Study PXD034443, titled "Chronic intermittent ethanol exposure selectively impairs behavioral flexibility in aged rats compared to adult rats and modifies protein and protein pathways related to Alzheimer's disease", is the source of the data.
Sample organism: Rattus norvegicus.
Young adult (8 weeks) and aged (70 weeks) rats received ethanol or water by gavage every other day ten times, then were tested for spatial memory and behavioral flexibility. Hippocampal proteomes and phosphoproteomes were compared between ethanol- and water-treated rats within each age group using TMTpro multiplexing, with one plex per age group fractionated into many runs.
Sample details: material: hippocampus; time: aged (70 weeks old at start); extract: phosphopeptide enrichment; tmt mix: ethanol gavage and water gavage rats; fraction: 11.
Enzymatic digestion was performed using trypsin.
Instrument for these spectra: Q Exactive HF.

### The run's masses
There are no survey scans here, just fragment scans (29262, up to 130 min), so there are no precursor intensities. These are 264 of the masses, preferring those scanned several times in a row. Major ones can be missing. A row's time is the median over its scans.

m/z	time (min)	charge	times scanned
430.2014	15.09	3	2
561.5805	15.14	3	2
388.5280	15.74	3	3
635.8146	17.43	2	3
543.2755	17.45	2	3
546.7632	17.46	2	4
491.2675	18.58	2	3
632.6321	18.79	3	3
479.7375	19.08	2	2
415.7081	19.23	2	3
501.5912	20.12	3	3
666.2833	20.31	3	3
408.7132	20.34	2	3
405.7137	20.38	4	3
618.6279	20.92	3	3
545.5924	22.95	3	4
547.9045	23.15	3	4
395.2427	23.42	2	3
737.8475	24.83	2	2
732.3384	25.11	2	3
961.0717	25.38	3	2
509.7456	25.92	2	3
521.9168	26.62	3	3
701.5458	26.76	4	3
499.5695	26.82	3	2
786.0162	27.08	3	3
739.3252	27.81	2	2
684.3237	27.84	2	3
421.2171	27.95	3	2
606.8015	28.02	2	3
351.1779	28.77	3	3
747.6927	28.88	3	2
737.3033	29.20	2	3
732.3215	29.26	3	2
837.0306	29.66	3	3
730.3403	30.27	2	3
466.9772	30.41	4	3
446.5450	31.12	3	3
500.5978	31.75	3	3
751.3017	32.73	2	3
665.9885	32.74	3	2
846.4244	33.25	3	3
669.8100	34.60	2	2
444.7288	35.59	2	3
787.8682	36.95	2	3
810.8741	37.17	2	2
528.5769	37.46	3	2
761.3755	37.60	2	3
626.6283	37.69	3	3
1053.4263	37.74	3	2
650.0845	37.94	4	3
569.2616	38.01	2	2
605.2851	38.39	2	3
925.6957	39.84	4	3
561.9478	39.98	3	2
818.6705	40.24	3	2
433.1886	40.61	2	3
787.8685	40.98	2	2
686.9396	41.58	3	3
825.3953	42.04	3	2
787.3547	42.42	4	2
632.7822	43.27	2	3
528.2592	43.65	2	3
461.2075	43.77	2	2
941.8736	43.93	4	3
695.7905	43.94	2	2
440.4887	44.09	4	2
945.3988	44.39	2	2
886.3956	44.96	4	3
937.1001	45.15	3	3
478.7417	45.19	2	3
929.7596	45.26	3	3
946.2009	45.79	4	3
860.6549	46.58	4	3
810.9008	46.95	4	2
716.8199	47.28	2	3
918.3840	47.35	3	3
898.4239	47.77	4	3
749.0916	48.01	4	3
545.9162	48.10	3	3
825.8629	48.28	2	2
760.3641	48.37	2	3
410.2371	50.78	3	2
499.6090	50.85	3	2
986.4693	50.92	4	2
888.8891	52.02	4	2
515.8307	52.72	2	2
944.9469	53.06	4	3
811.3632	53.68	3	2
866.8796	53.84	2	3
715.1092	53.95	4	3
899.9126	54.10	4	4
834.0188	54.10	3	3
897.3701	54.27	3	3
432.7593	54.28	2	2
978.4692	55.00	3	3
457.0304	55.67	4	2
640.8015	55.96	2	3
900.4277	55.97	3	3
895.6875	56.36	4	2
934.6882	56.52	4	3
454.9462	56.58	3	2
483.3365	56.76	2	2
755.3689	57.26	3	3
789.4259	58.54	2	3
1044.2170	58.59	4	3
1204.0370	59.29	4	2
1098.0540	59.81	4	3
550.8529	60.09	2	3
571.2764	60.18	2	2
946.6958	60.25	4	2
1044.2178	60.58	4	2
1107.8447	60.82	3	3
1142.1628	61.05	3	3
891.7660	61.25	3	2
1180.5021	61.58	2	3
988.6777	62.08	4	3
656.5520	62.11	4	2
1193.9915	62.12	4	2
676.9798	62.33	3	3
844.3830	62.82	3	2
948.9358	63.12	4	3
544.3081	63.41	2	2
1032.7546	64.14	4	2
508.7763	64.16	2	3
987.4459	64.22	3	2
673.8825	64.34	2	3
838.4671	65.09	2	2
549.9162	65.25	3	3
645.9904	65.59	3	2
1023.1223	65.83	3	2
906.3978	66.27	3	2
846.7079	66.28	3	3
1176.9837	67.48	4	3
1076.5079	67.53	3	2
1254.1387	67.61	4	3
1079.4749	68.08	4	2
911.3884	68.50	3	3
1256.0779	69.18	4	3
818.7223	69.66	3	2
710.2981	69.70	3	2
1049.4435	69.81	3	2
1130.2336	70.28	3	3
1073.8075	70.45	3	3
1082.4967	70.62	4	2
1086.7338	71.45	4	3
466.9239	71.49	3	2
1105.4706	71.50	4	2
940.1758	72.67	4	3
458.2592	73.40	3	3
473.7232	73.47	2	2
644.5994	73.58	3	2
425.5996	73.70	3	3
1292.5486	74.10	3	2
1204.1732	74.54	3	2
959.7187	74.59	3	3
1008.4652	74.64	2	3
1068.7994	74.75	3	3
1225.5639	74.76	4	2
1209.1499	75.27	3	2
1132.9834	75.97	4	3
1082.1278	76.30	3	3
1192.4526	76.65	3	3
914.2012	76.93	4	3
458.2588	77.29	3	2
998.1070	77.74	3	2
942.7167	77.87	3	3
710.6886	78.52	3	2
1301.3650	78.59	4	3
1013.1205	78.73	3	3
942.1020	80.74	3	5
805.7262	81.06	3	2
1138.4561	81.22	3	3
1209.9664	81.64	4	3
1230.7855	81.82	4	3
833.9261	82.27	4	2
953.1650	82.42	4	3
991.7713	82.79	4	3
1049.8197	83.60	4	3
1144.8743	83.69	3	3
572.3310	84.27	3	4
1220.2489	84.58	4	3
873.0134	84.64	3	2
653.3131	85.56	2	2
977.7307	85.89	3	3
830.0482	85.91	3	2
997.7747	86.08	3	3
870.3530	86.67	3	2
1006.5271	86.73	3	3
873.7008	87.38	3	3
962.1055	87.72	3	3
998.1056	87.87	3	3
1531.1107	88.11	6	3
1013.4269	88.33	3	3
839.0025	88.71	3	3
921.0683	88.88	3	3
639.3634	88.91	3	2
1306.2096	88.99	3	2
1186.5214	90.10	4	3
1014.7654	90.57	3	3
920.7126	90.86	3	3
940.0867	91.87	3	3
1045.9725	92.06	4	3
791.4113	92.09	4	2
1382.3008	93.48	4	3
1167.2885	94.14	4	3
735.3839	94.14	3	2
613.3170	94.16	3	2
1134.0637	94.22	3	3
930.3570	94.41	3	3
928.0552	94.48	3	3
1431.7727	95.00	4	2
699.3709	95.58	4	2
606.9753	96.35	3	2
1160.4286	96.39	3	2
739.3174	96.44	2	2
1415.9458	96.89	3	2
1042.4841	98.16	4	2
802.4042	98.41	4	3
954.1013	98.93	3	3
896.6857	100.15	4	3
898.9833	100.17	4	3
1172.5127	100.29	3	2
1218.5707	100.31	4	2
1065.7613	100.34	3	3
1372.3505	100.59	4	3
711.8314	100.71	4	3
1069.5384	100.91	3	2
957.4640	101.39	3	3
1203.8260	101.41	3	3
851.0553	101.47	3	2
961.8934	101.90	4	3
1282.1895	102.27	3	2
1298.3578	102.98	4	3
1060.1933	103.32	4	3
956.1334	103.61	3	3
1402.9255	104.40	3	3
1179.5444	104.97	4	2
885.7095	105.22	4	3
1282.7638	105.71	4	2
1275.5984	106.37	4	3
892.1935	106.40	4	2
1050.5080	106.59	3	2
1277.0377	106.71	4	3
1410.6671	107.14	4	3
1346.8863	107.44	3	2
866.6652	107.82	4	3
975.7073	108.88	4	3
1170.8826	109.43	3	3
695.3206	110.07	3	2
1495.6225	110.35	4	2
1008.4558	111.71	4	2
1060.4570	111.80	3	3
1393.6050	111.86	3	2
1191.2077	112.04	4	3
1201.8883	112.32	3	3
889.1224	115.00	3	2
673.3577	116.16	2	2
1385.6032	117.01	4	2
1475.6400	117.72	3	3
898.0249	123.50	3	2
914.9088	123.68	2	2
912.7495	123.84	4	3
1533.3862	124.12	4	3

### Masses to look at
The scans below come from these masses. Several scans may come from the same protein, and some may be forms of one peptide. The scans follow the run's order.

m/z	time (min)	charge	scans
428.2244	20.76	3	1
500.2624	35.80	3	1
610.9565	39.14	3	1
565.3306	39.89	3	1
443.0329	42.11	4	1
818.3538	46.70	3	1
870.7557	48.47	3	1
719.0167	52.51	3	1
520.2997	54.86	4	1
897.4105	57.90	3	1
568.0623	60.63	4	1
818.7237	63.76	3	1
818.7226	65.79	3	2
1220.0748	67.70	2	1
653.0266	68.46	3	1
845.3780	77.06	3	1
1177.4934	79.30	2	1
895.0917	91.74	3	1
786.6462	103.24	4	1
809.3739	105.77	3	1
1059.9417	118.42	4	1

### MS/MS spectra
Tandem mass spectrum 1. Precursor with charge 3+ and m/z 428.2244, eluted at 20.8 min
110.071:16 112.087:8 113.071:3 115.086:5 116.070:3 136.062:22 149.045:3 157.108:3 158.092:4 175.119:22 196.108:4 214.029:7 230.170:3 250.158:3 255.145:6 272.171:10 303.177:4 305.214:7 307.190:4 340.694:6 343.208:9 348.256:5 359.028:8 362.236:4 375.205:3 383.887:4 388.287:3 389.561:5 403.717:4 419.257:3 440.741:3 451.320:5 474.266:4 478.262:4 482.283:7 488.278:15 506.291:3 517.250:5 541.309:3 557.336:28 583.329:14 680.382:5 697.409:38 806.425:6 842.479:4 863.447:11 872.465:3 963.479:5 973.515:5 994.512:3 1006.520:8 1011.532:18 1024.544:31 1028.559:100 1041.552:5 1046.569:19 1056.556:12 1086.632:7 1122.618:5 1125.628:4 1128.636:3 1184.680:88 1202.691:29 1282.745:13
Best hit: (+304.21)-GGS(+79.97)PTRAPR 0.99
Source protein: Myelin-associated oligodendrocyte basic protein (Mobp, Q63327)
Peak assignments: y1 +R = 175.119 | y2 +P = 272.171 | y3 +A = 343.208 | y4(2+) +R = 250.158 | y6 +PT = 697.409 | b1 +(+304.21)-G = 362.236 | b2 +G = 419.257 | y1-H2O = 157.108 | y1-NH3 = 158.092 | y2-NH3 = 255.145 | y4-NH3 = 482.283 | y5-NH3 = 583.329 | y6-NH3 = 680.382 | y6-NH3(2+) = 340.694 | b3-H3PO4 = 488.278 | b6-H3PO4 = 842.479 | immonium R-NH3 = 112.087 | whole tag = 305.214

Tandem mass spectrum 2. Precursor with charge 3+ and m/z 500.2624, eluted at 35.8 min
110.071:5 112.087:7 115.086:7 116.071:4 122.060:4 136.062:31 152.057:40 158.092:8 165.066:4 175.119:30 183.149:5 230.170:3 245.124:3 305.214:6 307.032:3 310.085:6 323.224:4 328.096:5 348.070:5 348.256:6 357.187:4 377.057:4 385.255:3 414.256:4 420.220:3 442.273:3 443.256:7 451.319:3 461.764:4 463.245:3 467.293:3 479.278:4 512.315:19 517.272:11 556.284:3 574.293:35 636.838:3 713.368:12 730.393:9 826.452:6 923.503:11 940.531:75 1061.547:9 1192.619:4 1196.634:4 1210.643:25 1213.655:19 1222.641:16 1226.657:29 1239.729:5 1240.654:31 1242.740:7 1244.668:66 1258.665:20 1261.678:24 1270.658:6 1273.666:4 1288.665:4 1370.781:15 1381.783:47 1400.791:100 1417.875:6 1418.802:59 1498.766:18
Best hit: (+304.21)-SS(+79.97)PLRGPGTSR 0.75 or (+304.21)-S(+79.97)SPLRGPGTSR 0.20
Source protein: Myelin-associated oligodendrocyte basic protein (Mobp, Q63327)
Peak assignments for the first candidate: y1 +R = 175.119 | y4 +GTS = 420.220 | y5 +P = 517.272 | y6 +G = 574.293 | y7 +R = 730.393 | y9 +PL = 940.531 | b5(2+) = 463.245 | y1-NH3 = 158.092 | y2-NH3 = 245.124 | y6-H2O = 556.284 | y7-NH3 = 713.368 | y7-NH3(2+) = 357.187 | y8-NH3 = 826.452 | y9-NH3 = 923.503 | y9-H2O(2+) = 461.764 | b5-H3PO4(2+) = 414.256 | b7-H2O = 1061.547 | p = 1498.766 | immonium R-NH3 = 112.087 | whole tag = 305.214

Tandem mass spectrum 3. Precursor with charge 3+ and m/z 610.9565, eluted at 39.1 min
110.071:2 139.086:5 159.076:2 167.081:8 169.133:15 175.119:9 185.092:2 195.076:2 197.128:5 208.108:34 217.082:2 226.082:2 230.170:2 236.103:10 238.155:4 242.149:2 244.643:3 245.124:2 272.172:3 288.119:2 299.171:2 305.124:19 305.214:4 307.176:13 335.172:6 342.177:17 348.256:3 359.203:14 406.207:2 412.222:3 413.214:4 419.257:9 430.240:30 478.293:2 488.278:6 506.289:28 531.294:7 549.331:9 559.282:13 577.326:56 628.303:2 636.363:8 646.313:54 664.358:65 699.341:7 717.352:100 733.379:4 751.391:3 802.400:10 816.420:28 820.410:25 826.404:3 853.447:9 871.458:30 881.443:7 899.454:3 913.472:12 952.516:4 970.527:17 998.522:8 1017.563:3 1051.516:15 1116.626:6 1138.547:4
Best hit: (+304.21)-NSASSS(+79.97)PVASEAPSR 0.98
Source protein: Ubiquitin carboxyl-terminal hydrolase (Mindy2, A0ABK0M6W4)
Peak assignments: y1 +R = 175.119 | y3 +PS = 359.203 | y4 +A = 430.240 | y5 +E = 559.282 | y6 +S = 646.313 | y7 +A = 717.352 | y8 +V = 816.420 | y9 +P = 913.472 | b1 +(+304.21)-N = 419.257 | b2 +S = 506.289 | b3 +A = 577.326 | b4 +S = 664.358 | b5 +S = 751.391 | y2-NH3 = 245.124 | y3-NH3 = 342.177 | y4-NH3 = 413.214 | y6-H2O = 628.303 | y7-H2O = 699.341 | b2-H2O = 488.278 | b5-H2O = 733.379 | b6-H3PO4 = 820.410 | a2 = 478.293 | a3 = 549.331 | a4 = 636.363 | int(SA) = 159.076 | int(PS-H2O) = 167.081 | int(PV-CO) = 169.133 | int(PS) = 185.092 | int(PV) = 197.128 | int(SE) = 217.082 | int(ASE) = 288.119 | whole tag = 305.214

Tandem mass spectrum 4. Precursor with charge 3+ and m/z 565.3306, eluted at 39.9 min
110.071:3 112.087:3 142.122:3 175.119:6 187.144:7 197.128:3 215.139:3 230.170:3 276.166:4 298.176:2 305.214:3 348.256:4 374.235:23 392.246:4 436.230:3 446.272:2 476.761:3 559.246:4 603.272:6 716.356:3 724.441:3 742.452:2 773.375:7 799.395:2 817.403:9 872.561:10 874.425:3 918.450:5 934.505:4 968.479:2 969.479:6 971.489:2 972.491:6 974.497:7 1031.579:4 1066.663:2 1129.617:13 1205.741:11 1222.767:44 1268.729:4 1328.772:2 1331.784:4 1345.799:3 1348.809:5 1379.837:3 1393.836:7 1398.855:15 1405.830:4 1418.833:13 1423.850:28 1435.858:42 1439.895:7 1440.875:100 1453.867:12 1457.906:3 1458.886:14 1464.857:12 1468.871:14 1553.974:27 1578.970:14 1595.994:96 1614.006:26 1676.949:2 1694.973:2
Best hit: (+304.21)-S(+79.97)PPRPAK(+304.21)PR 0.90
Source protein: Myelin-associated oligodendrocyte basic protein (Mobp, Q63327)
Peak assignments: y1 +R = 175.119 | y5 = 872.561 | y8 +PPR = 1222.767 | y8-NH3 = 1205.741 | b4-H3PO4 = 724.441 | b6-H2O = 972.491 | immonium R-NH3 = 112.087 | whole tag = 305.214

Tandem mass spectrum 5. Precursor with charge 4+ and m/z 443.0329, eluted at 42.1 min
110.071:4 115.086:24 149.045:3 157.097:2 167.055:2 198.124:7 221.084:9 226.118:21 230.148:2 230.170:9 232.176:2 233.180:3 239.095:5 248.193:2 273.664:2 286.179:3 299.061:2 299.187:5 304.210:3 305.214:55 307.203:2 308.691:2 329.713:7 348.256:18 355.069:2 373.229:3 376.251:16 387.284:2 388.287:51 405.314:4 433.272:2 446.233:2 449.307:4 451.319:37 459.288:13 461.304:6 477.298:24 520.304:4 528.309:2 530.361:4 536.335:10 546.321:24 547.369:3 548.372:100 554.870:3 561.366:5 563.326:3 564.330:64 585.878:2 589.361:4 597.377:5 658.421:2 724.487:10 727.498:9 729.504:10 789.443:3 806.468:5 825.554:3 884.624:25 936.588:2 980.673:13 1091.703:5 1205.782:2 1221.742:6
Best hit: (+304.21)-ATSPQK(+304.21)PK(+304.21) 0.99
Source protein: Myelin-associated oligodendrocyte basic protein (Mobp, Q63327)
Peak assignments: y1 +K(+304.21) = 451.319 | y2 +P = 548.372 | y3 +K(+304.21) = 980.673 | y4(2+) +Q = 554.870 | y5 +P = 1205.782 | b1 +(+304.21)-A = 376.251 | b2 +T = 477.298 | b3 +S = 564.330 | b5 +PQ = 789.443 | b6 +K(+304.21) = 1221.742 | y2-H2O = 530.361 | y4-NH3 = 1091.703 | b2-H2O = 459.288 | b3-H2O = 546.321 | a1 = 348.256 | a2 = 449.307 | a3 = 536.335 | int(PQ-CO) = 198.124 | int(PQ) = 226.118 | int(QK(+304.21)) = 561.366 | int(PQK(+304.21)) = 658.421 | whole tag = 305.214

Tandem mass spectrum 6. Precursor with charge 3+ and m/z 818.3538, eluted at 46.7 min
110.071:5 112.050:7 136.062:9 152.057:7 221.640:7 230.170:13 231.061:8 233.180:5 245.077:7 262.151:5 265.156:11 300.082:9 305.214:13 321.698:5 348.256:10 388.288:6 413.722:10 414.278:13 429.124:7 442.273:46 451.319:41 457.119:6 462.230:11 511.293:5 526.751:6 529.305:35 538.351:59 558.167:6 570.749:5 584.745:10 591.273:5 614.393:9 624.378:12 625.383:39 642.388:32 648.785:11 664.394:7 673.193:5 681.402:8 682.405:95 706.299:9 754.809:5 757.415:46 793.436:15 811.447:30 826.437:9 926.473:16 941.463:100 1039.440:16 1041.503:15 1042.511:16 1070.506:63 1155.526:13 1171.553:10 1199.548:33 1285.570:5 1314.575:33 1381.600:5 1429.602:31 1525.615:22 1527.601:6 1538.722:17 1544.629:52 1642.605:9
Best hit: (+304.21)-HSLDS(+79.97)DEEDDDEGSSK(+304.21) 0.99
Source protein: CD2 antigen cytoplasmic tail-binding protein 2 (Cd2bp2, F7FJA7)
Peak assignments: y1 +K(+304.21) = 451.319 | y2 +S = 538.351 | y3 +S = 625.383 | y4 +G = 682.405 | y5 +E = 811.447 | y6 +D = 926.473 | y7 +D = 1041.503 | y9 +ED = 1285.570 | b1 +(+304.21)-H = 442.273 | b1(2+) = 221.640 | b2 +S = 529.305 | b2(2+) = 265.156 | b3 +L = 642.388 | b3(2+) = 321.698 | b4 +D = 757.415 | b6 +S(+79.97)D = 1039.440 | b7(2+) +E = 584.745 | b11 = 1642.605 | y4-H2O = 664.394 | y5-H2O = 793.436 | b2-H2O = 511.293 | b3-H2O = 624.378 | b5-H3PO4 = 826.437 | b5-H3PO4(2+) = 413.722 | b6-H3PO4 = 941.463 | b7-H3PO4 = 1070.506 | b8-H3PO4 = 1199.548 | b9-H3PO4 = 1314.575 | b10-H3PO4 = 1429.602 | b11-H3PO4 = 1544.629 | a1 = 414.278 | a3 = 614.393 | int(DD) = 231.061 | int(DE) = 245.077 | immonium H = 110.071 | whole tag = 305.214 | y7 M+1 = 1042.511

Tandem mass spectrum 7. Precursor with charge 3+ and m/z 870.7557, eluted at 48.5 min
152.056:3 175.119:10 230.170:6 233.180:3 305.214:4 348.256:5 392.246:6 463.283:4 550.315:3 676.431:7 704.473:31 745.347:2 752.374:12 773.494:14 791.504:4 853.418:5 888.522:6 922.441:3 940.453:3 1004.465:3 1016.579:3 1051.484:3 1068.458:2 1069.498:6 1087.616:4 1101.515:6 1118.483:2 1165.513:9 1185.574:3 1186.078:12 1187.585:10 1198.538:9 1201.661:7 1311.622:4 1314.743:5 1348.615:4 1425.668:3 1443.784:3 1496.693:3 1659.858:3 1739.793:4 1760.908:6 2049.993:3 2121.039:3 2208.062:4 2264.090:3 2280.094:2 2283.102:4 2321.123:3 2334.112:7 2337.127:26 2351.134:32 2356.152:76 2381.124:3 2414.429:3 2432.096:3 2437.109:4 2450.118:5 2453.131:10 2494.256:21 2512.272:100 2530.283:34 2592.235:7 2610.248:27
Best hit: (+304.21)-SASSDTSEELNAQDS(+79.97)PK(+304.21)R 0.99
Source protein: Na(+)/H(+) exchange regulatory cofactor NHE-RF1 (Nherf1, Q9JJ19)
Peak assignments: y1 +R = 175.119 | y3 +PK(+304.21) = 704.473 | b1 +(+304.21)-S = 392.246 | b2 +A = 463.283 | b3 +S = 550.315 | b5 +SD = 752.374 | b6 +T = 853.418 | b7 +S = 940.453 | b8 +E = 1069.498 | b9 +E = 1198.538 | b10 +L = 1311.622 | b11 +N = 1425.668 | b12 +A = 1496.693 | b14 +QD = 1739.793 | y4-H3PO4 = 773.494 | y5-H3PO4 = 888.522 | y6-H3PO4 = 1016.579 | y7-H3PO4 = 1087.616 | y8-H3PO4 = 1201.661 | y9-H3PO4 = 1314.743 | y10-H3PO4 = 1443.784 | y12-H3PO4 = 1659.858 | y13-H3PO4 = 1760.908 | y16-H3PO4 = 2049.993 | y17-H3PO4 = 2121.039 | b7-H2O = 922.441 | b8-H2O = 1051.484 | p = 2610.248 | whole tag = 305.214

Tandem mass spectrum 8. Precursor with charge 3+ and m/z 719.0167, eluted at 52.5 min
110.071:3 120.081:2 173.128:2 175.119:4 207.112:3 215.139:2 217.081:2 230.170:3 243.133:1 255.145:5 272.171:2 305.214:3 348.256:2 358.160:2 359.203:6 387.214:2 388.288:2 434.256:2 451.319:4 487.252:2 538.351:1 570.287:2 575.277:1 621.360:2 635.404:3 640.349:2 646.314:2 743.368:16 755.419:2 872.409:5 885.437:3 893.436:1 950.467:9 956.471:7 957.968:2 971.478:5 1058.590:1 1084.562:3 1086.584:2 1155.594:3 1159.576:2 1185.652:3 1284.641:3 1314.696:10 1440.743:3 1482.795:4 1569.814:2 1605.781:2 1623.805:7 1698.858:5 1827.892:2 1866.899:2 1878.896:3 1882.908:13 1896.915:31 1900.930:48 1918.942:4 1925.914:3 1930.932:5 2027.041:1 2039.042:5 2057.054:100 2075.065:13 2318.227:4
Best hit: (+304.21)-ENS(+79.97)REALVEPASESPR 0.99
Source protein: Na(+)/H(+) exchange regulatory cofactor NHE-RF1 (Nherf1, Q9JJ19)
Peak assignments: y1 +R = 175.119 | y2 +P = 272.171 | y3 +S = 359.203 | y5 +SE = 575.277 | y6 +A = 646.314 | y7 +P = 743.368 | y8 +E = 872.409 | y9 +V = 971.478 | y10 +L = 1084.562 | y11 +A = 1155.594 | y12 +E = 1284.641 | y13 +R = 1440.743 | b1 +(+304.21)-E = 434.256 | y2-NH3 = 255.145 | y15-H3PO4 = 1623.805 | b4-H3PO4(2+) = 387.214 | b6-H3PO4(2+) = 487.252 | b7-H3PO4 = 1086.584 | b8-H3PO4 = 1185.652 | b9-H3PO4 = 1314.696 | b11-H3PO4 = 1482.795 | b12-H3PO4 = 1569.814 | b13-H3PO4 = 1698.858 | whole tag = 305.214

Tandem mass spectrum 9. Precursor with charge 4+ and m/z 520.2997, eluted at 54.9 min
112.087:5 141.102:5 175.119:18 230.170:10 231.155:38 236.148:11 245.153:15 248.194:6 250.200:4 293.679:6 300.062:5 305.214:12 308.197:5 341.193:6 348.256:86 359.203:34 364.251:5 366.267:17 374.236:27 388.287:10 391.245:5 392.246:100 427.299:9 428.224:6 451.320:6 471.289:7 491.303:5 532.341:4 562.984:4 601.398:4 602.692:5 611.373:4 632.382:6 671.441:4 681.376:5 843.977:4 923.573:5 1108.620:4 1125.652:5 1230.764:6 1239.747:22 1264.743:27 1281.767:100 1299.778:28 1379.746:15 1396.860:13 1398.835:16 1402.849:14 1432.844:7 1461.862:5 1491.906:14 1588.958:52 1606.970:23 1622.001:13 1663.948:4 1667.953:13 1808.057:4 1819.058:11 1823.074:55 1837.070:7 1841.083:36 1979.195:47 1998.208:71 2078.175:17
Best hit: (+304.21)-SPPIPAK(+304.21)PRS(+79.97)PSR 0.98
Source protein: Myelin-associated oligodendrocyte basic protein (Mobp, Q63327)
Peak assignments: y1 +R = 175.119 | y3 +PS = 359.203 | y9 = 1379.746 | y12(2+) +PPI = 843.977 | y12(3+) = 562.984 | b1 +(+304.21)-S = 392.246 | y3-H2O = 341.193 | y4-H3PO4 = 428.224 | y6-H3PO4 = 681.376 | y9-H3PO4 = 1281.767 | y11-H3PO4 = 1491.906 | y12-H3PO4 = 1588.958 | b2-H2O = 471.289 | b10-H3PO4 = 1622.001 | a1 = 364.251 | p = 2078.175 | int(PPI) = 308.197 | int(PAK(+304.21)) = 601.398 | immonium R-NH3 = 112.087 | whole tag = 305.214

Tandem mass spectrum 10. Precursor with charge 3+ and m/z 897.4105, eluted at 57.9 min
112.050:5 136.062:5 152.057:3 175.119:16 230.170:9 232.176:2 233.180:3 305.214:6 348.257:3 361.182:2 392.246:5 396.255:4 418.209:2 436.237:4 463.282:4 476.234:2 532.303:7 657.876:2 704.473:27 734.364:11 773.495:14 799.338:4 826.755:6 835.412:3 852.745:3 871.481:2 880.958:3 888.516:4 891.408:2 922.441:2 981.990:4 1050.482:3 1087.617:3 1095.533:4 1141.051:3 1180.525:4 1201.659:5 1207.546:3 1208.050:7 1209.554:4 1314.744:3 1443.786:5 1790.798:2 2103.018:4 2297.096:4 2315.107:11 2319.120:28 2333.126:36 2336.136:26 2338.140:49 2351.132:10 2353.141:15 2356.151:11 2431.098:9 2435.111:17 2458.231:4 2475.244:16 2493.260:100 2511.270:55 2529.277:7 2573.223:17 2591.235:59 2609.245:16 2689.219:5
Against scan 7, this peptide measures about 79.96 Da heavier. The peaks in common include scan 7's b1, b2, y1 and y3.
Best hit: (+304.21)-SAS(+79.97)SDTSEELNAQDS(+79.97)PK(+304.21)R 0.95
Source protein: Na(+)/H(+) exchange regulatory cofactor NHE-RF1 (Nherf1, Q9JJ19)
Peak assignments: y1 +R = 175.119 | y3 +PK(+304.21) = 704.473 | y4(2+) +S(+79.97) = 436.237 | b1 +(+304.21)-S = 392.246 | b2 +A = 463.282 | y4-H3PO4 = 773.495 | y5-H3PO4 = 888.516 | y7-H3PO4 = 1087.617 | y8-H3PO4 = 1201.659 | y9-H3PO4 = 1314.744 | y9-H3PO4(2+) = 657.876 | y10-H3PO4 = 1443.786 | y13-H3PO4(2+) = 880.958 | y15-H3PO4(2+) = 981.990 | b3-H3PO4 = 532.303 | b5-H3PO4 = 734.364 | b6-H3PO4 = 835.412 | b7-H3PO4 = 922.441 | b9-H3PO4 = 1180.525 | p-H2O(3+) = 891.408 | whole tag = 305.214

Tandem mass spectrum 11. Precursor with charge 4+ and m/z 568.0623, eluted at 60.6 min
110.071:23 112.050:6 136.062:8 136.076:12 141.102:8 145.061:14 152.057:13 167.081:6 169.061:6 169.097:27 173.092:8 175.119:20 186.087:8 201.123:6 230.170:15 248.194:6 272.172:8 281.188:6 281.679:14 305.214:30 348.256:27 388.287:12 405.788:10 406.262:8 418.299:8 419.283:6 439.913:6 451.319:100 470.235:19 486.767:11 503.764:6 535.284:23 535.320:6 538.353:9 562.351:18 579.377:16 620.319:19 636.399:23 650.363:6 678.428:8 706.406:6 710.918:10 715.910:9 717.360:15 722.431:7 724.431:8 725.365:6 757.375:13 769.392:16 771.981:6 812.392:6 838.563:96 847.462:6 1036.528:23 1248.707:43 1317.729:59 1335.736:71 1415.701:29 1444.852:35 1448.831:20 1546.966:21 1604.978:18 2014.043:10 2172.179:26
Best hit: (+304.21)-TK(+304.21)PS(+79.97)EDSLSGQK(+304.21) 0.90 or (+304.21)-TK(+304.21)PSEDS(+79.97)LSGQK(+304.21) 0.10
Source protein: FMR1 autosomal homolog 2 (Fxr2, A0A8J8YNR6)
Peak assignments for the first candidate: y1 +K(+304.21) = 451.319 | y2 +Q = 579.377 | y3 +G = 636.399 | b1 +(+304.21)-T = 406.262 | b2 +K(+304.21) = 838.563 | b7(2+) = 717.360 | y2-NH3 = 562.351 | y2-NH3(2+) = 281.679 | y4-NH3 = 706.406 | b6-H3PO4 = 1248.707 | b7-H3PO4 = 1335.736 | b7-H2O = 1415.701 | b8-H3PO4 = 1448.831 | int(SG) = 145.061 | int(GQ) = 186.087 | int(SL) = 201.123 | whole tag = 305.214

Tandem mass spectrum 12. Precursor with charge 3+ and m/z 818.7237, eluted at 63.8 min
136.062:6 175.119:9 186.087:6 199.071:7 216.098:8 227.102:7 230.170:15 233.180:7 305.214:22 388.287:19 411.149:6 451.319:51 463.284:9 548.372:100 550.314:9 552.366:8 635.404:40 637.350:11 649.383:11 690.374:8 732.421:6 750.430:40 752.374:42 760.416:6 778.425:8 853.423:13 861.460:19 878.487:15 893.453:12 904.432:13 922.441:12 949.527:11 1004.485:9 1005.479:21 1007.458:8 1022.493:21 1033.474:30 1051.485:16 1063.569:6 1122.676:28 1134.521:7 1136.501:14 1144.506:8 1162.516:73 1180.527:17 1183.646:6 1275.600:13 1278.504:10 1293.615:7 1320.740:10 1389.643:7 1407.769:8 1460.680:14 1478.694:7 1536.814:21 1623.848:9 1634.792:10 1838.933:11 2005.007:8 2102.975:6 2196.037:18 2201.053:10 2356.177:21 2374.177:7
Against scan 7, the neutral mass is about 156.10 Da lighter. Shared peaks include scan 7's b2, b3, b5 and b6. Shifted by that mass: scan 7's y3 to 548.372 (y2 here).
Best hit: (+304.21)-SASSDTS(+79.97)EELNAQDSPK(+304.21) 0.98
Source protein: Na(+)/H(+) exchange regulatory cofactor NHE-RF1 (Nherf1, Q9JJ19)
Peak assignments: y1 +K(+304.21) = 451.319 | y2 +P = 548.372 | y3 +S = 635.404 | y4 +D = 750.430 | y5 +Q = 878.487 | y6 +A = 949.527 | y7 +N = 1063.569 | b2 +(+304.21)-SA = 463.284 | b3 +S = 550.314 | b4 +S = 637.350 | b5 +D = 752.374 | b6 +T = 853.423 | b9 +S(+79.97)EE = 1278.504 | y4-H2O = 732.421 | y5-NH3 = 861.460 | b7-H3PO4 = 922.441 | b8-H3PO4 = 1051.485 | b9-H3PO4 = 1180.527 | b10-H3PO4 = 1293.615 | b12-H3PO4 = 1478.694 | int(NA) = 186.087 | whole tag = 305.214

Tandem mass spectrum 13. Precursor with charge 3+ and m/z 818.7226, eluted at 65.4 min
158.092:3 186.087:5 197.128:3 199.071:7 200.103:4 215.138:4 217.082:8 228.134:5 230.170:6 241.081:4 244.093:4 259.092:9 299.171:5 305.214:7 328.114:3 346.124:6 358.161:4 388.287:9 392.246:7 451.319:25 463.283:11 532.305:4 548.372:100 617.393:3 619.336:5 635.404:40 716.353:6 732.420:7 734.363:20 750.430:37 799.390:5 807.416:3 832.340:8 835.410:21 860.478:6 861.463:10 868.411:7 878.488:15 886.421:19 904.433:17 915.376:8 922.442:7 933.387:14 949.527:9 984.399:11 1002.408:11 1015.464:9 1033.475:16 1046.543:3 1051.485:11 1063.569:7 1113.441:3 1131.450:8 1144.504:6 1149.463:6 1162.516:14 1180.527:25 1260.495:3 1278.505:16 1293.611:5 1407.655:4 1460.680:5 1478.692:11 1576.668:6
Same precursor as scan 12, but 2 min later. A modification may sit on another residue here, which would move the fragments between the two sites. Shared peaks include that scan's b9, y1, y2, y3, y4, y5, y6 and y7.
Best hit: (+304.21)-SAS(+79.97)SDTSEELNAQDSPK(+304.21) 0.60 or (+304.21)-SASS(+79.97)DTSEELNAQDSPK(+304.21) 0.35
Source protein: Na(+)/H(+) exchange regulatory cofactor NHE-RF1 (Nherf1, Q9JJ19)
Peak assignments for the first candidate: y1 +K(+304.21) = 451.319 | y2 +P = 548.372 | y3 +S = 635.404 | y4 +D = 750.430 | y5 +Q = 878.488 | y6 +A = 949.527 | y7 +N = 1063.569 | b1 +(+304.21)-S = 392.246 | b2 +A = 463.283 | b5 +S(+79.97)SD = 832.340 | b6 +T = 933.387 | b8 +SE = 1149.463 | b9 +E = 1278.505 | b12 +LNA = 1576.668 | y3-H2O = 617.393 | y4-H2O = 732.420 | y5-H2O = 860.478 | y5-NH3 = 861.463 | y7-NH3 = 1046.543 | y14-NH3(2+) = 904.433 | b3-H3PO4 = 532.305 | b4-H3PO4 = 619.336 | b5-H3PO4 = 734.363 | b6-H3PO4 = 835.410 | b6-H2O = 915.376 | b7-H3PO4 = 922.442 | b7-H2O = 1002.408 | b8-H3PO4 = 1051.485 | b8-H2O = 1131.450 | b9-H3PO4 = 1180.527 | b9-H2O = 1260.495 | b10-H3PO4 = 1293.611 | b11-H3PO4 = 1407.655 | b12-H3PO4 = 1478.692 | int(NA-CO) = 158.092 | int(NA) = 186.087 | int(DT-H2O) = 199.071 | int(AQ) = 200.103 | int(DT) = 217.082 | int(LN) = 228.134 | int(EE-H2O) = 241.081 | int(QD) = 244.093 | int(EE) = 259.092 | int(LNA) = 299.171 | int(SEE-H2O) = 328.114 | int(SEE) = 346.124 | whole tag = 305.214

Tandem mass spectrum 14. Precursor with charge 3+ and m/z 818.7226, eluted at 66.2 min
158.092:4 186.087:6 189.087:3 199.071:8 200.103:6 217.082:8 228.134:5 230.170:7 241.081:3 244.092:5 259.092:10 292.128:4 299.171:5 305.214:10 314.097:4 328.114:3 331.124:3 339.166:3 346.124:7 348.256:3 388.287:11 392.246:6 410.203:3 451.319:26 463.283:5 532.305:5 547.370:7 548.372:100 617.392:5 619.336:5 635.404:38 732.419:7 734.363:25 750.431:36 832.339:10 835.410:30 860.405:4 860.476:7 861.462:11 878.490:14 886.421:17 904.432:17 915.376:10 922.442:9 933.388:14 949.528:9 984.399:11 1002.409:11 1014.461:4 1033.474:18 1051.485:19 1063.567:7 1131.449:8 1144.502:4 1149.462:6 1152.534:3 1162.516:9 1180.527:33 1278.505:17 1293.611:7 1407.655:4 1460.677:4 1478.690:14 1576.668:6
The same precursor as scan 12, but 2 min later. A modification may sit on another residue here, which would move the fragments between the two sites. Recurring here: scan 12's b9, y1, y2, y3, y4, y5, y6 and y7.
Best hit: (+304.21)-SAS(+79.97)SDTSEELNAQDSPK(+304.21) 0.75 or (+304.21)-SASS(+79.97)DTSEELNAQDSPK(+304.21) 0.25
Source protein: Na(+)/H(+) exchange regulatory cofactor NHE-RF1 (Nherf1, Q9JJ19)
Peak assignments for the first candidate: y1 +K(+304.21) = 451.319 | y2 +P = 548.372 | y3 +S = 635.404 | y4 +D = 750.431 | y5 +Q = 878.490 | y6 +A = 949.528 | y7 +N = 1063.567 | b1 +(+304.21)-S = 392.246 | b2 +A = 463.283 | b5 +S(+79.97)SD = 832.339 | b6 +T = 933.388 | b8 +SE = 1149.462 | b9 +E = 1278.505 | b12 +LNA = 1576.668 | y3-H2O = 617.392 | y4-H2O = 732.419 | y5-H2O = 860.476 | y5-NH3 = 861.462 | y14-NH3(2+) = 904.432 | b3-H3PO4 = 532.305 | b4-H3PO4 = 619.336 | b5-H3PO4 = 734.363 | b6-H3PO4 = 835.410 | b6-H2O = 915.376 | b7-H3PO4 = 922.442 | b7-H2O = 1002.409 | b8-H3PO4 = 1051.485 | b8-H2O = 1131.449 | b9-H3PO4 = 1180.527 | b10-H3PO4 = 1293.611 | b11-H3PO4 = 1407.655 | b12-H3PO4 = 1478.690 | int(NA-CO) = 158.092 | int(NA) = 186.087 | int(TS) = 189.087 | int(DT-H2O) = 199.071 | int(AQ) = 200.103 | int(DT) = 217.082 | int(LN) = 228.134 | int(EE-H2O) = 241.081 | int(QD) = 244.092 | int(EE) = 259.092 | int(LNA) = 299.171 | int(SEE-H2O) = 328.114 | int(QDS) = 331.124 | int(SEE) = 346.124 | whole tag = 305.214

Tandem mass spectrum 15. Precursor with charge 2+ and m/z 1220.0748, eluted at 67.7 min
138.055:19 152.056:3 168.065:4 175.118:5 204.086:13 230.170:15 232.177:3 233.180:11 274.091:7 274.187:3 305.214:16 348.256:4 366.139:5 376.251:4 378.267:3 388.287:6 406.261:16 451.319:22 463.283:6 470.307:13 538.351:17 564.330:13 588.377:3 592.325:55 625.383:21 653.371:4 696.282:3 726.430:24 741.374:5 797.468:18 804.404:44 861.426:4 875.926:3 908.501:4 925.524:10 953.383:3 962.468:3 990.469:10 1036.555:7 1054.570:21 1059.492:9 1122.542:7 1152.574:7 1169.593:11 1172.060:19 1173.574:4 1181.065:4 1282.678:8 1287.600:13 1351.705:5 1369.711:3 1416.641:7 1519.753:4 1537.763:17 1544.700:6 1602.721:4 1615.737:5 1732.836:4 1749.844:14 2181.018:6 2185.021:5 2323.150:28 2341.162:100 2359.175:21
Best hit: (+304.21)-TGEPDGES(+79.97)LDEQATSSK(+304.21) 0.99
Source protein: CDC42 effector protein (Rho GTPase binding) 4 (Predicted), isoform CRA_a (Cdc42ep4, A0A8I5Y758)
Peak assignments: y1 +K(+304.21) = 451.319 | y2 +S = 538.351 | y3 +S = 625.383 | y4 +T = 726.430 | y5 +A = 797.468 | y6 +Q = 925.524 | y7 +E = 1054.570 | y8 +D = 1169.593 | y9 +L = 1282.678 | b1 +(+304.21)-T = 406.261 | b2 +G = 463.283 | b3 +E = 592.325 | b5 +PD = 804.404 | b6 +G = 861.426 | b7 +E = 990.469 | y6-NH3 = 908.501 | y7-H2O = 1036.555 | y8-NH3 = 1152.574 | y10-H3PO4 = 1351.705 | y12-H3PO4 = 1537.763 | y14-H3PO4 = 1749.844 | b8-H3PO4 = 1059.492 | b10-H3PO4 = 1287.600 | b11-H3PO4 = 1416.641 | b12-H3PO4 = 1544.700 | b13-H3PO4 = 1615.737 | a1 = 378.267 | a3 = 564.330 | a7 = 962.468 | whole tag = 305.214

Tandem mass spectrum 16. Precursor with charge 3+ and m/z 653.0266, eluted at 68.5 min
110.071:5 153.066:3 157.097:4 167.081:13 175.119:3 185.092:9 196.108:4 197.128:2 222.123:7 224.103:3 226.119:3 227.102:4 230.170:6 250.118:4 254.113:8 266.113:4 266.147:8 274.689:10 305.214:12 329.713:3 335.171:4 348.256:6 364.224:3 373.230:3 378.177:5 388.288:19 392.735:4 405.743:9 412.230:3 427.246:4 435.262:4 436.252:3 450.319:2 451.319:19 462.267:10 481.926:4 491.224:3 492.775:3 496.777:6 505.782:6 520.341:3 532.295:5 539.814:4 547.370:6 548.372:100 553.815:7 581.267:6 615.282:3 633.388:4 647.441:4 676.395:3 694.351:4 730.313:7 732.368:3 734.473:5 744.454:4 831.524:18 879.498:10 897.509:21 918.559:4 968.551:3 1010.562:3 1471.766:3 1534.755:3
Best hit: (+42.01)-ATS(+79.97)PQK(+304.21)SPSVPK(+304.21) 0.80 or (+42.01)-ATSPQK(+304.21)S(+79.97)PSVPK(+304.21) 0.10 or (+42.01)-AT(+79.97)SPQK(+304.21)SPSVPK(+304.21) 0.10
Source protein: Alpha-parvin (Parva, Q9HB97)
Peak assignments for the first candidate: y1 +K(+304.21) = 451.319 | y2 +P = 548.372 | y2(2+) = 274.689 | y3 +V = 647.441 | y4 +S = 734.473 | y5 +P = 831.524 | y6 +S = 918.559 | whole tag = 305.214

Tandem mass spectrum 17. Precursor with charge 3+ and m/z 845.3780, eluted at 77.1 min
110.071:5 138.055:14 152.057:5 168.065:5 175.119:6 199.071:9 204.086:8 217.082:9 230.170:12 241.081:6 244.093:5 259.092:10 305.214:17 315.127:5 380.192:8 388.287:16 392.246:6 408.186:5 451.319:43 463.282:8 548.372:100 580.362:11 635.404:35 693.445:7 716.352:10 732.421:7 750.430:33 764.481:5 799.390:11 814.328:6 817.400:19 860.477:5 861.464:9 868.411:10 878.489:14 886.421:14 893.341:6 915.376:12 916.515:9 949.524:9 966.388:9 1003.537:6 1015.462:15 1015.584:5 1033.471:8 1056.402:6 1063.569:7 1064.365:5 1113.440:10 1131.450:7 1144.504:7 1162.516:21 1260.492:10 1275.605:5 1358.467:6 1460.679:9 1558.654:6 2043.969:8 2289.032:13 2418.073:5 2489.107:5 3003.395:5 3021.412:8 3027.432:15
Against scan 12, this peptide measures about 79.96 Da heavier. The peaks in common include scan 12's b2, y1, y2, y3, y4, y5, y6 and y7. Shifted by that mass: scan 12's b9 to 1358.467.
Best hit: (+304.21)-SAS(+79.97)S(+79.97)DTSEELNAQDSPK(+304.21) 0.70 or (+304.21)-SAS(+79.97)SDT(+79.97)SEELNAQDSPK(+304.21) 0.10 or (+304.21)-SASS(+79.97)DT(+79.97)SEELNAQDSPK(+304.21) 0.10
Source protein: Na(+)/H(+) exchange regulatory cofactor NHE-RF1 (Nherf1, Q9JJ19)
Peak assignments for the first candidate: y1 +K(+304.21) = 451.319 | y2 +P = 548.372 | y3 +S = 635.404 | y4 +D = 750.430 | y5 +Q = 878.489 | y6 +A = 949.524 | y7 +N = 1063.569 | b1 +(+304.21)-S = 392.246 | b2 +A = 463.282 | b9 = 1358.467 | y4-H2O = 732.421 | y5-H2O = 860.477 | y5-NH3 = 861.464 | b5-H3PO4 = 814.328 | b6-H3PO4 = 915.376 | b8-H3PO4 = 1131.450 | b9-H3PO4 = 1260.492 | b12-H3PO4 = 1558.654 | int(DT-H2O) = 199.071 | int(DT) = 217.082 | int(EE-H2O) = 241.081 | int(QD) = 244.093 | int(EE) = 259.092 | int(AQD) = 315.127 | whole tag = 305.214

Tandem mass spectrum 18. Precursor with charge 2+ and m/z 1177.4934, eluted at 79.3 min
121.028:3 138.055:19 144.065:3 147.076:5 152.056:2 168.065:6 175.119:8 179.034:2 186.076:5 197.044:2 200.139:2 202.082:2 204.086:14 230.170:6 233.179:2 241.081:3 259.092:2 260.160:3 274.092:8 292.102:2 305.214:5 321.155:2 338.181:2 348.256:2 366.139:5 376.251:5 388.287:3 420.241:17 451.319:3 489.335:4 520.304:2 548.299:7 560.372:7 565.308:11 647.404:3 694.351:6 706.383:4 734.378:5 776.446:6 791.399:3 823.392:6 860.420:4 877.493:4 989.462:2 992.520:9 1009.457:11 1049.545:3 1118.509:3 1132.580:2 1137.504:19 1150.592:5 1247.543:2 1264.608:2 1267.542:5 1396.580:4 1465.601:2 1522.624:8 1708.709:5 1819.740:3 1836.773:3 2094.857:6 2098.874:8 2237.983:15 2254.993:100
Best hit: (+304.21)-DQWGS(+79.97)EEEGEEEGGIYR 0.99
Source protein: CDC42 effector protein (Rho GTPase binding) 4 (Predicted), isoform CRA_a (Cdc42ep4, A0A8I5Y758)
Peak assignments: y1 +R = 175.119 | y2 +Y = 338.181 | y5 +GGI = 565.308 | y6 +E = 694.351 | y7 +E = 823.392 | y9 +GE = 1009.457 | y11 +EE = 1267.542 | y12 +E = 1396.580 | b1 +(+304.21)-D = 420.241 | b2 +Q = 548.299 | b3 +W = 734.378 | b4 +G = 791.399 | y2-NH3 = 321.155 | y13-H3PO4 = 1465.601 | y14-H3PO4 = 1522.624 | y15-H3PO4 = 1708.709 | y16-H3PO4 = 1836.773 | b5-H3PO4 = 860.420 | b6-H3PO4 = 989.462 | b7-H3PO4 = 1118.509 | b8-H3PO4 = 1247.543 | a2 = 520.304 | a3 = 706.383 | whole tag = 305.214

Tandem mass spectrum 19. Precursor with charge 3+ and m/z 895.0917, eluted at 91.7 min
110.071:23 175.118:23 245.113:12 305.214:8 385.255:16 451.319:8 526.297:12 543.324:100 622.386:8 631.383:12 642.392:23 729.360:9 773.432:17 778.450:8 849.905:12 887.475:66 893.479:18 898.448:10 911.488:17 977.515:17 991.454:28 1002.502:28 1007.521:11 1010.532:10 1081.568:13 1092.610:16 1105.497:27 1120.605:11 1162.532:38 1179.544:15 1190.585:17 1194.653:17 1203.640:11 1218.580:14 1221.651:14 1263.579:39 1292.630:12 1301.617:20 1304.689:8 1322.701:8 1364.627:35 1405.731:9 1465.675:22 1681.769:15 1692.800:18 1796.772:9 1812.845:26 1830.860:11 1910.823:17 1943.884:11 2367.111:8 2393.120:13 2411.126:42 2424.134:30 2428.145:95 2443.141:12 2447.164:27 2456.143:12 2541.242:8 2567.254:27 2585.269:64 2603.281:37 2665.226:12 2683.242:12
Best hit: (+304.21)-TRS(+79.97)FDNLTTTC(+57.02)DNMVPLASR 0.80 or (+304.21)-T(+79.97)RSFDNLTTTC(+57.02)DNMVPLASR 0.20
Source protein: Phosphatidylinositol-3,5-bisphosphate 3-phosphatase MTMR3 (Mtmr3, Q5PQT2)
Peak assignments for the first candidate: y1 +R = 175.118 | y5 = 543.324 | y6 +V = 642.392 | y7 +M = 773.432 | y8 +N = 887.475 | y9 +D = 1002.502 | y10 +C(+57.02) = 1162.532 | y11 +T = 1263.579 | y12 +T = 1364.627 | y13 +T = 1465.675 | y15 +NL = 1692.800 | b3 +(+304.21)-TRS(+79.97) = 729.360 | b5 +FD = 991.454 | b6 +N = 1105.497 | b7 +L = 1218.580 | b12 = 1796.772 | b13 +N = 1910.823 | y5-NH3 = 526.297 | b3-H3PO4 = 631.383 | b4-H3PO4 = 778.450 | b5-H3PO4 = 893.479 | b6-H3PO4 = 1007.521 | b7-H3PO4 = 1120.605 | b8-H3PO4 = 1221.651 | b8-H2O = 1301.617 | b9-H3PO4 = 1322.701 | b12-H3PO4(2+) = 849.905 | b13-H3PO4 = 1812.845 | b14-H3PO4 = 1943.884 | a7 = 1190.585 | p = 2683.242 | whole tag = 305.214

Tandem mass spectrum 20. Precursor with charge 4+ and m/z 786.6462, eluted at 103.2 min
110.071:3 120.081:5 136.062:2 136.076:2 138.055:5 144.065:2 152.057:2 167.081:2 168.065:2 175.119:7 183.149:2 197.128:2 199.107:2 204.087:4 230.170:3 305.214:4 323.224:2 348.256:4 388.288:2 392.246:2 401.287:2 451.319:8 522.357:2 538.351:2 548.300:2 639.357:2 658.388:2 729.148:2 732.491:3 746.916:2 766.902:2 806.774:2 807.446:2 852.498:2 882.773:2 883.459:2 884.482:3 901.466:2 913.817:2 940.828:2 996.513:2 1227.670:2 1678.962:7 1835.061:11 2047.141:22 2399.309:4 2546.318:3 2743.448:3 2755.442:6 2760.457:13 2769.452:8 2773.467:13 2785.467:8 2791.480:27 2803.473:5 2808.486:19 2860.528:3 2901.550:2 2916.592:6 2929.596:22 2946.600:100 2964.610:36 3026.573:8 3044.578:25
Best hit: unknown

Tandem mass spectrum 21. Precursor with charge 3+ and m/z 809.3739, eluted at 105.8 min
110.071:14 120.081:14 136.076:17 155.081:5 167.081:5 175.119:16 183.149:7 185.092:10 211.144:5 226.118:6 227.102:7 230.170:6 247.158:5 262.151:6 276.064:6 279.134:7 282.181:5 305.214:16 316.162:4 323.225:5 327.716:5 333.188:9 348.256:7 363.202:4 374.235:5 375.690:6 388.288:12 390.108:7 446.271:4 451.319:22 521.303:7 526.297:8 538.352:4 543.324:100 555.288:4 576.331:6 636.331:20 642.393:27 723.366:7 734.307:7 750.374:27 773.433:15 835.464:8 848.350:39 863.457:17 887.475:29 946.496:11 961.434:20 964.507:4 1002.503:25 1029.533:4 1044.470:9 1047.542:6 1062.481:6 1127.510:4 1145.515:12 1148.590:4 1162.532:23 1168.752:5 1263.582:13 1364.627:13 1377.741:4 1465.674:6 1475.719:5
Best hit: (+304.21)-S(+79.97)FDNLTTTC(+57.02)DNMVPLASR 0.99
Source protein: Phosphatidylinositol-3,5-bisphosphate 3-phosphatase MTMR3 (Mtmr3, Q5PQT2)
Peak assignments: y1 +R = 175.119 | y2 +S = 262.151 | y3 +A = 333.188 | y4 +L = 446.271 | y5 +P = 543.324 | y6 +V = 642.393 | y7 +M = 773.433 | y8 +N = 887.475 | y9 +D = 1002.503 | y10 +C(+57.02) = 1162.532 | y11 +T = 1263.582 | y12 +T = 1364.627 | y13 +T = 1465.674 | b3 +(+304.21)-S(+79.97)FD = 734.307 | b4 +N = 848.350 | b5 +L = 961.434 | b6 +T = 1062.481 | y3-NH3 = 316.162 | y5-NH3 = 526.297 | b2-H3PO4 = 521.303 | b3-H3PO4 = 636.331 | b4-H3PO4 = 750.374 | b5-H3PO4 = 863.457 | b6-H3PO4 = 964.507 | b6-H2O = 1044.470 | b7-H2O = 1145.515 | int(PL-CO) = 183.149 | int(PL) = 211.144 | int(C(+57.02)D) = 276.064 | int(PLA) = 282.181 | int(C(+57.02)DN) = 390.108 | immonium F = 120.081 | whole tag = 305.214

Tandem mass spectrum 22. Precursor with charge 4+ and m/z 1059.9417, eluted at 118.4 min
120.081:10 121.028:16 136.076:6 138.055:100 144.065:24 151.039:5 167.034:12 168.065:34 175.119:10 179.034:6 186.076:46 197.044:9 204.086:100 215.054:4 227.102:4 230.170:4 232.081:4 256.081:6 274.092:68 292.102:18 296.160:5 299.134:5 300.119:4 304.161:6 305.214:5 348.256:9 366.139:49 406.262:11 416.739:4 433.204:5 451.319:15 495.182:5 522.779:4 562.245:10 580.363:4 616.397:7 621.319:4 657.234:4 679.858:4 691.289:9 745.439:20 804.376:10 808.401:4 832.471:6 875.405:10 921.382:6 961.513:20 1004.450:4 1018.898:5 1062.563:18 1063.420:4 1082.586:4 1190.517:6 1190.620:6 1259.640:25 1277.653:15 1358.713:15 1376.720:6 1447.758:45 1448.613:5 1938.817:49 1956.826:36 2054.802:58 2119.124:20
Best hit: none found

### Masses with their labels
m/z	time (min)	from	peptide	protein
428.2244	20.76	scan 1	(+304.21)-GGS(+79.97)PTRAPR	Mobp
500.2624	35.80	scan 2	(+304.21)-SS(+79.97)PLRGPGTSR (site uncertain)	Mobp
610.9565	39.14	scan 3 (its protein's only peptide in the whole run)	(+304.21)-NSASSS(+79.97)PVASEAPSR	Mindy2 (rests on one peptide)
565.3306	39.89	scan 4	(+304.21)-S(+79.97)PPRPAK(+304.21)PR	Mobp
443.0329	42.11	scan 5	(+304.21)-ATSPQK(+304.21)PK(+304.21)	Mobp
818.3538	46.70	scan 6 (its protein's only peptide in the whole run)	(+304.21)-HSLDS(+79.97)DEEDDDEGSSK(+304.21)	Cd2bp2 (rests on one peptide)
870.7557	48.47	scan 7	(+304.21)-SASSDTSEELNAQDS(+79.97)PK(+304.21)R	Nherf1
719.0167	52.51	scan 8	(+304.21)-ENS(+79.97)REALVEPASESPR	Nherf1
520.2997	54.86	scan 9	(+304.21)-SPPIPAK(+304.21)PRS(+79.97)PSR	Mobp
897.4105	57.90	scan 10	(+304.21)-SAS(+79.97)SDTSEELNAQDS(+79.97)PK(+304.21)R	Nherf1
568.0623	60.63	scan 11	(+304.21)-TK(+304.21)PS(+79.97)EDSLSGQK(+304.21) (site uncertain)	Fxr2
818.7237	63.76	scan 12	(+304.21)-SASSDTS(+79.97)EELNAQDSPK(+304.21)	Nherf1
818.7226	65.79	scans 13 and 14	(+304.21)-SAS(+79.97)SDTSEELNAQDSPK(+304.21) (site uncertain)	Nherf1
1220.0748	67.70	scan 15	(+304.21)-TGEPDGES(+79.97)LDEQATSSK(+304.21)	Cdc42ep4
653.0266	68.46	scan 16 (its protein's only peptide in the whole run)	(+42.01)-ATS(+79.97)PQK(+304.21)SPSVPK(+304.21) (site uncertain)	Parva (rests on one peptide)
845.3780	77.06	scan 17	(+304.21)-SAS(+79.97)S(+79.97)DTSEELNAQDSPK(+304.21) (site uncertain)	Nherf1
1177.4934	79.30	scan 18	(+304.21)-DQWGS(+79.97)EEEGEEEGGIYR	Cdc42ep4
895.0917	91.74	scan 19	(+304.21)-TRS(+79.97)FDNLTTTC(+57.02)DNMVPLASR (site uncertain)	Mtmr3
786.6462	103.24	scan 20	unknown	-
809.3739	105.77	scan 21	(+304.21)-S(+79.97)FDNLTTTC(+57.02)DNMVPLASR	Mtmr3
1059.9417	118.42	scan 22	unknown	-

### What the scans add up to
- Scans 1, 2, 4, 5 and 9: 5 peptides of Myelin-associated oligodendrocyte basic protein (Mobp, Q63327). These scans cover residues 72-79, 98-119 and 149-168 of its 170 residues.
- Scans 7, 8, 10, 12, 13, 14 and 17: 3 peptides of Na(+)/H(+) exchange regulatory cofactor NHE-RF1 (Nherf1, Q9JJ19). These scans cover residues 264-279 and 285-302 of its 356 residues.
- Scans 15 and 18: 2 peptides of CDC42 effector protein (Rho GTPase binding) 4 (Predicted), isoform CRA_a (Cdc42ep4, A0A8I5Y758). These scans cover residues 57-73 and 219-235 of its 350 residues.
- Scans 19 and 21: 2 peptides of Phosphatidylinositol-3,5-bisphosphate 3-phosphatase MTMR3 (Mtmr3, Q5PQT2). These scans cover residues 607-626 of its 1194 residues.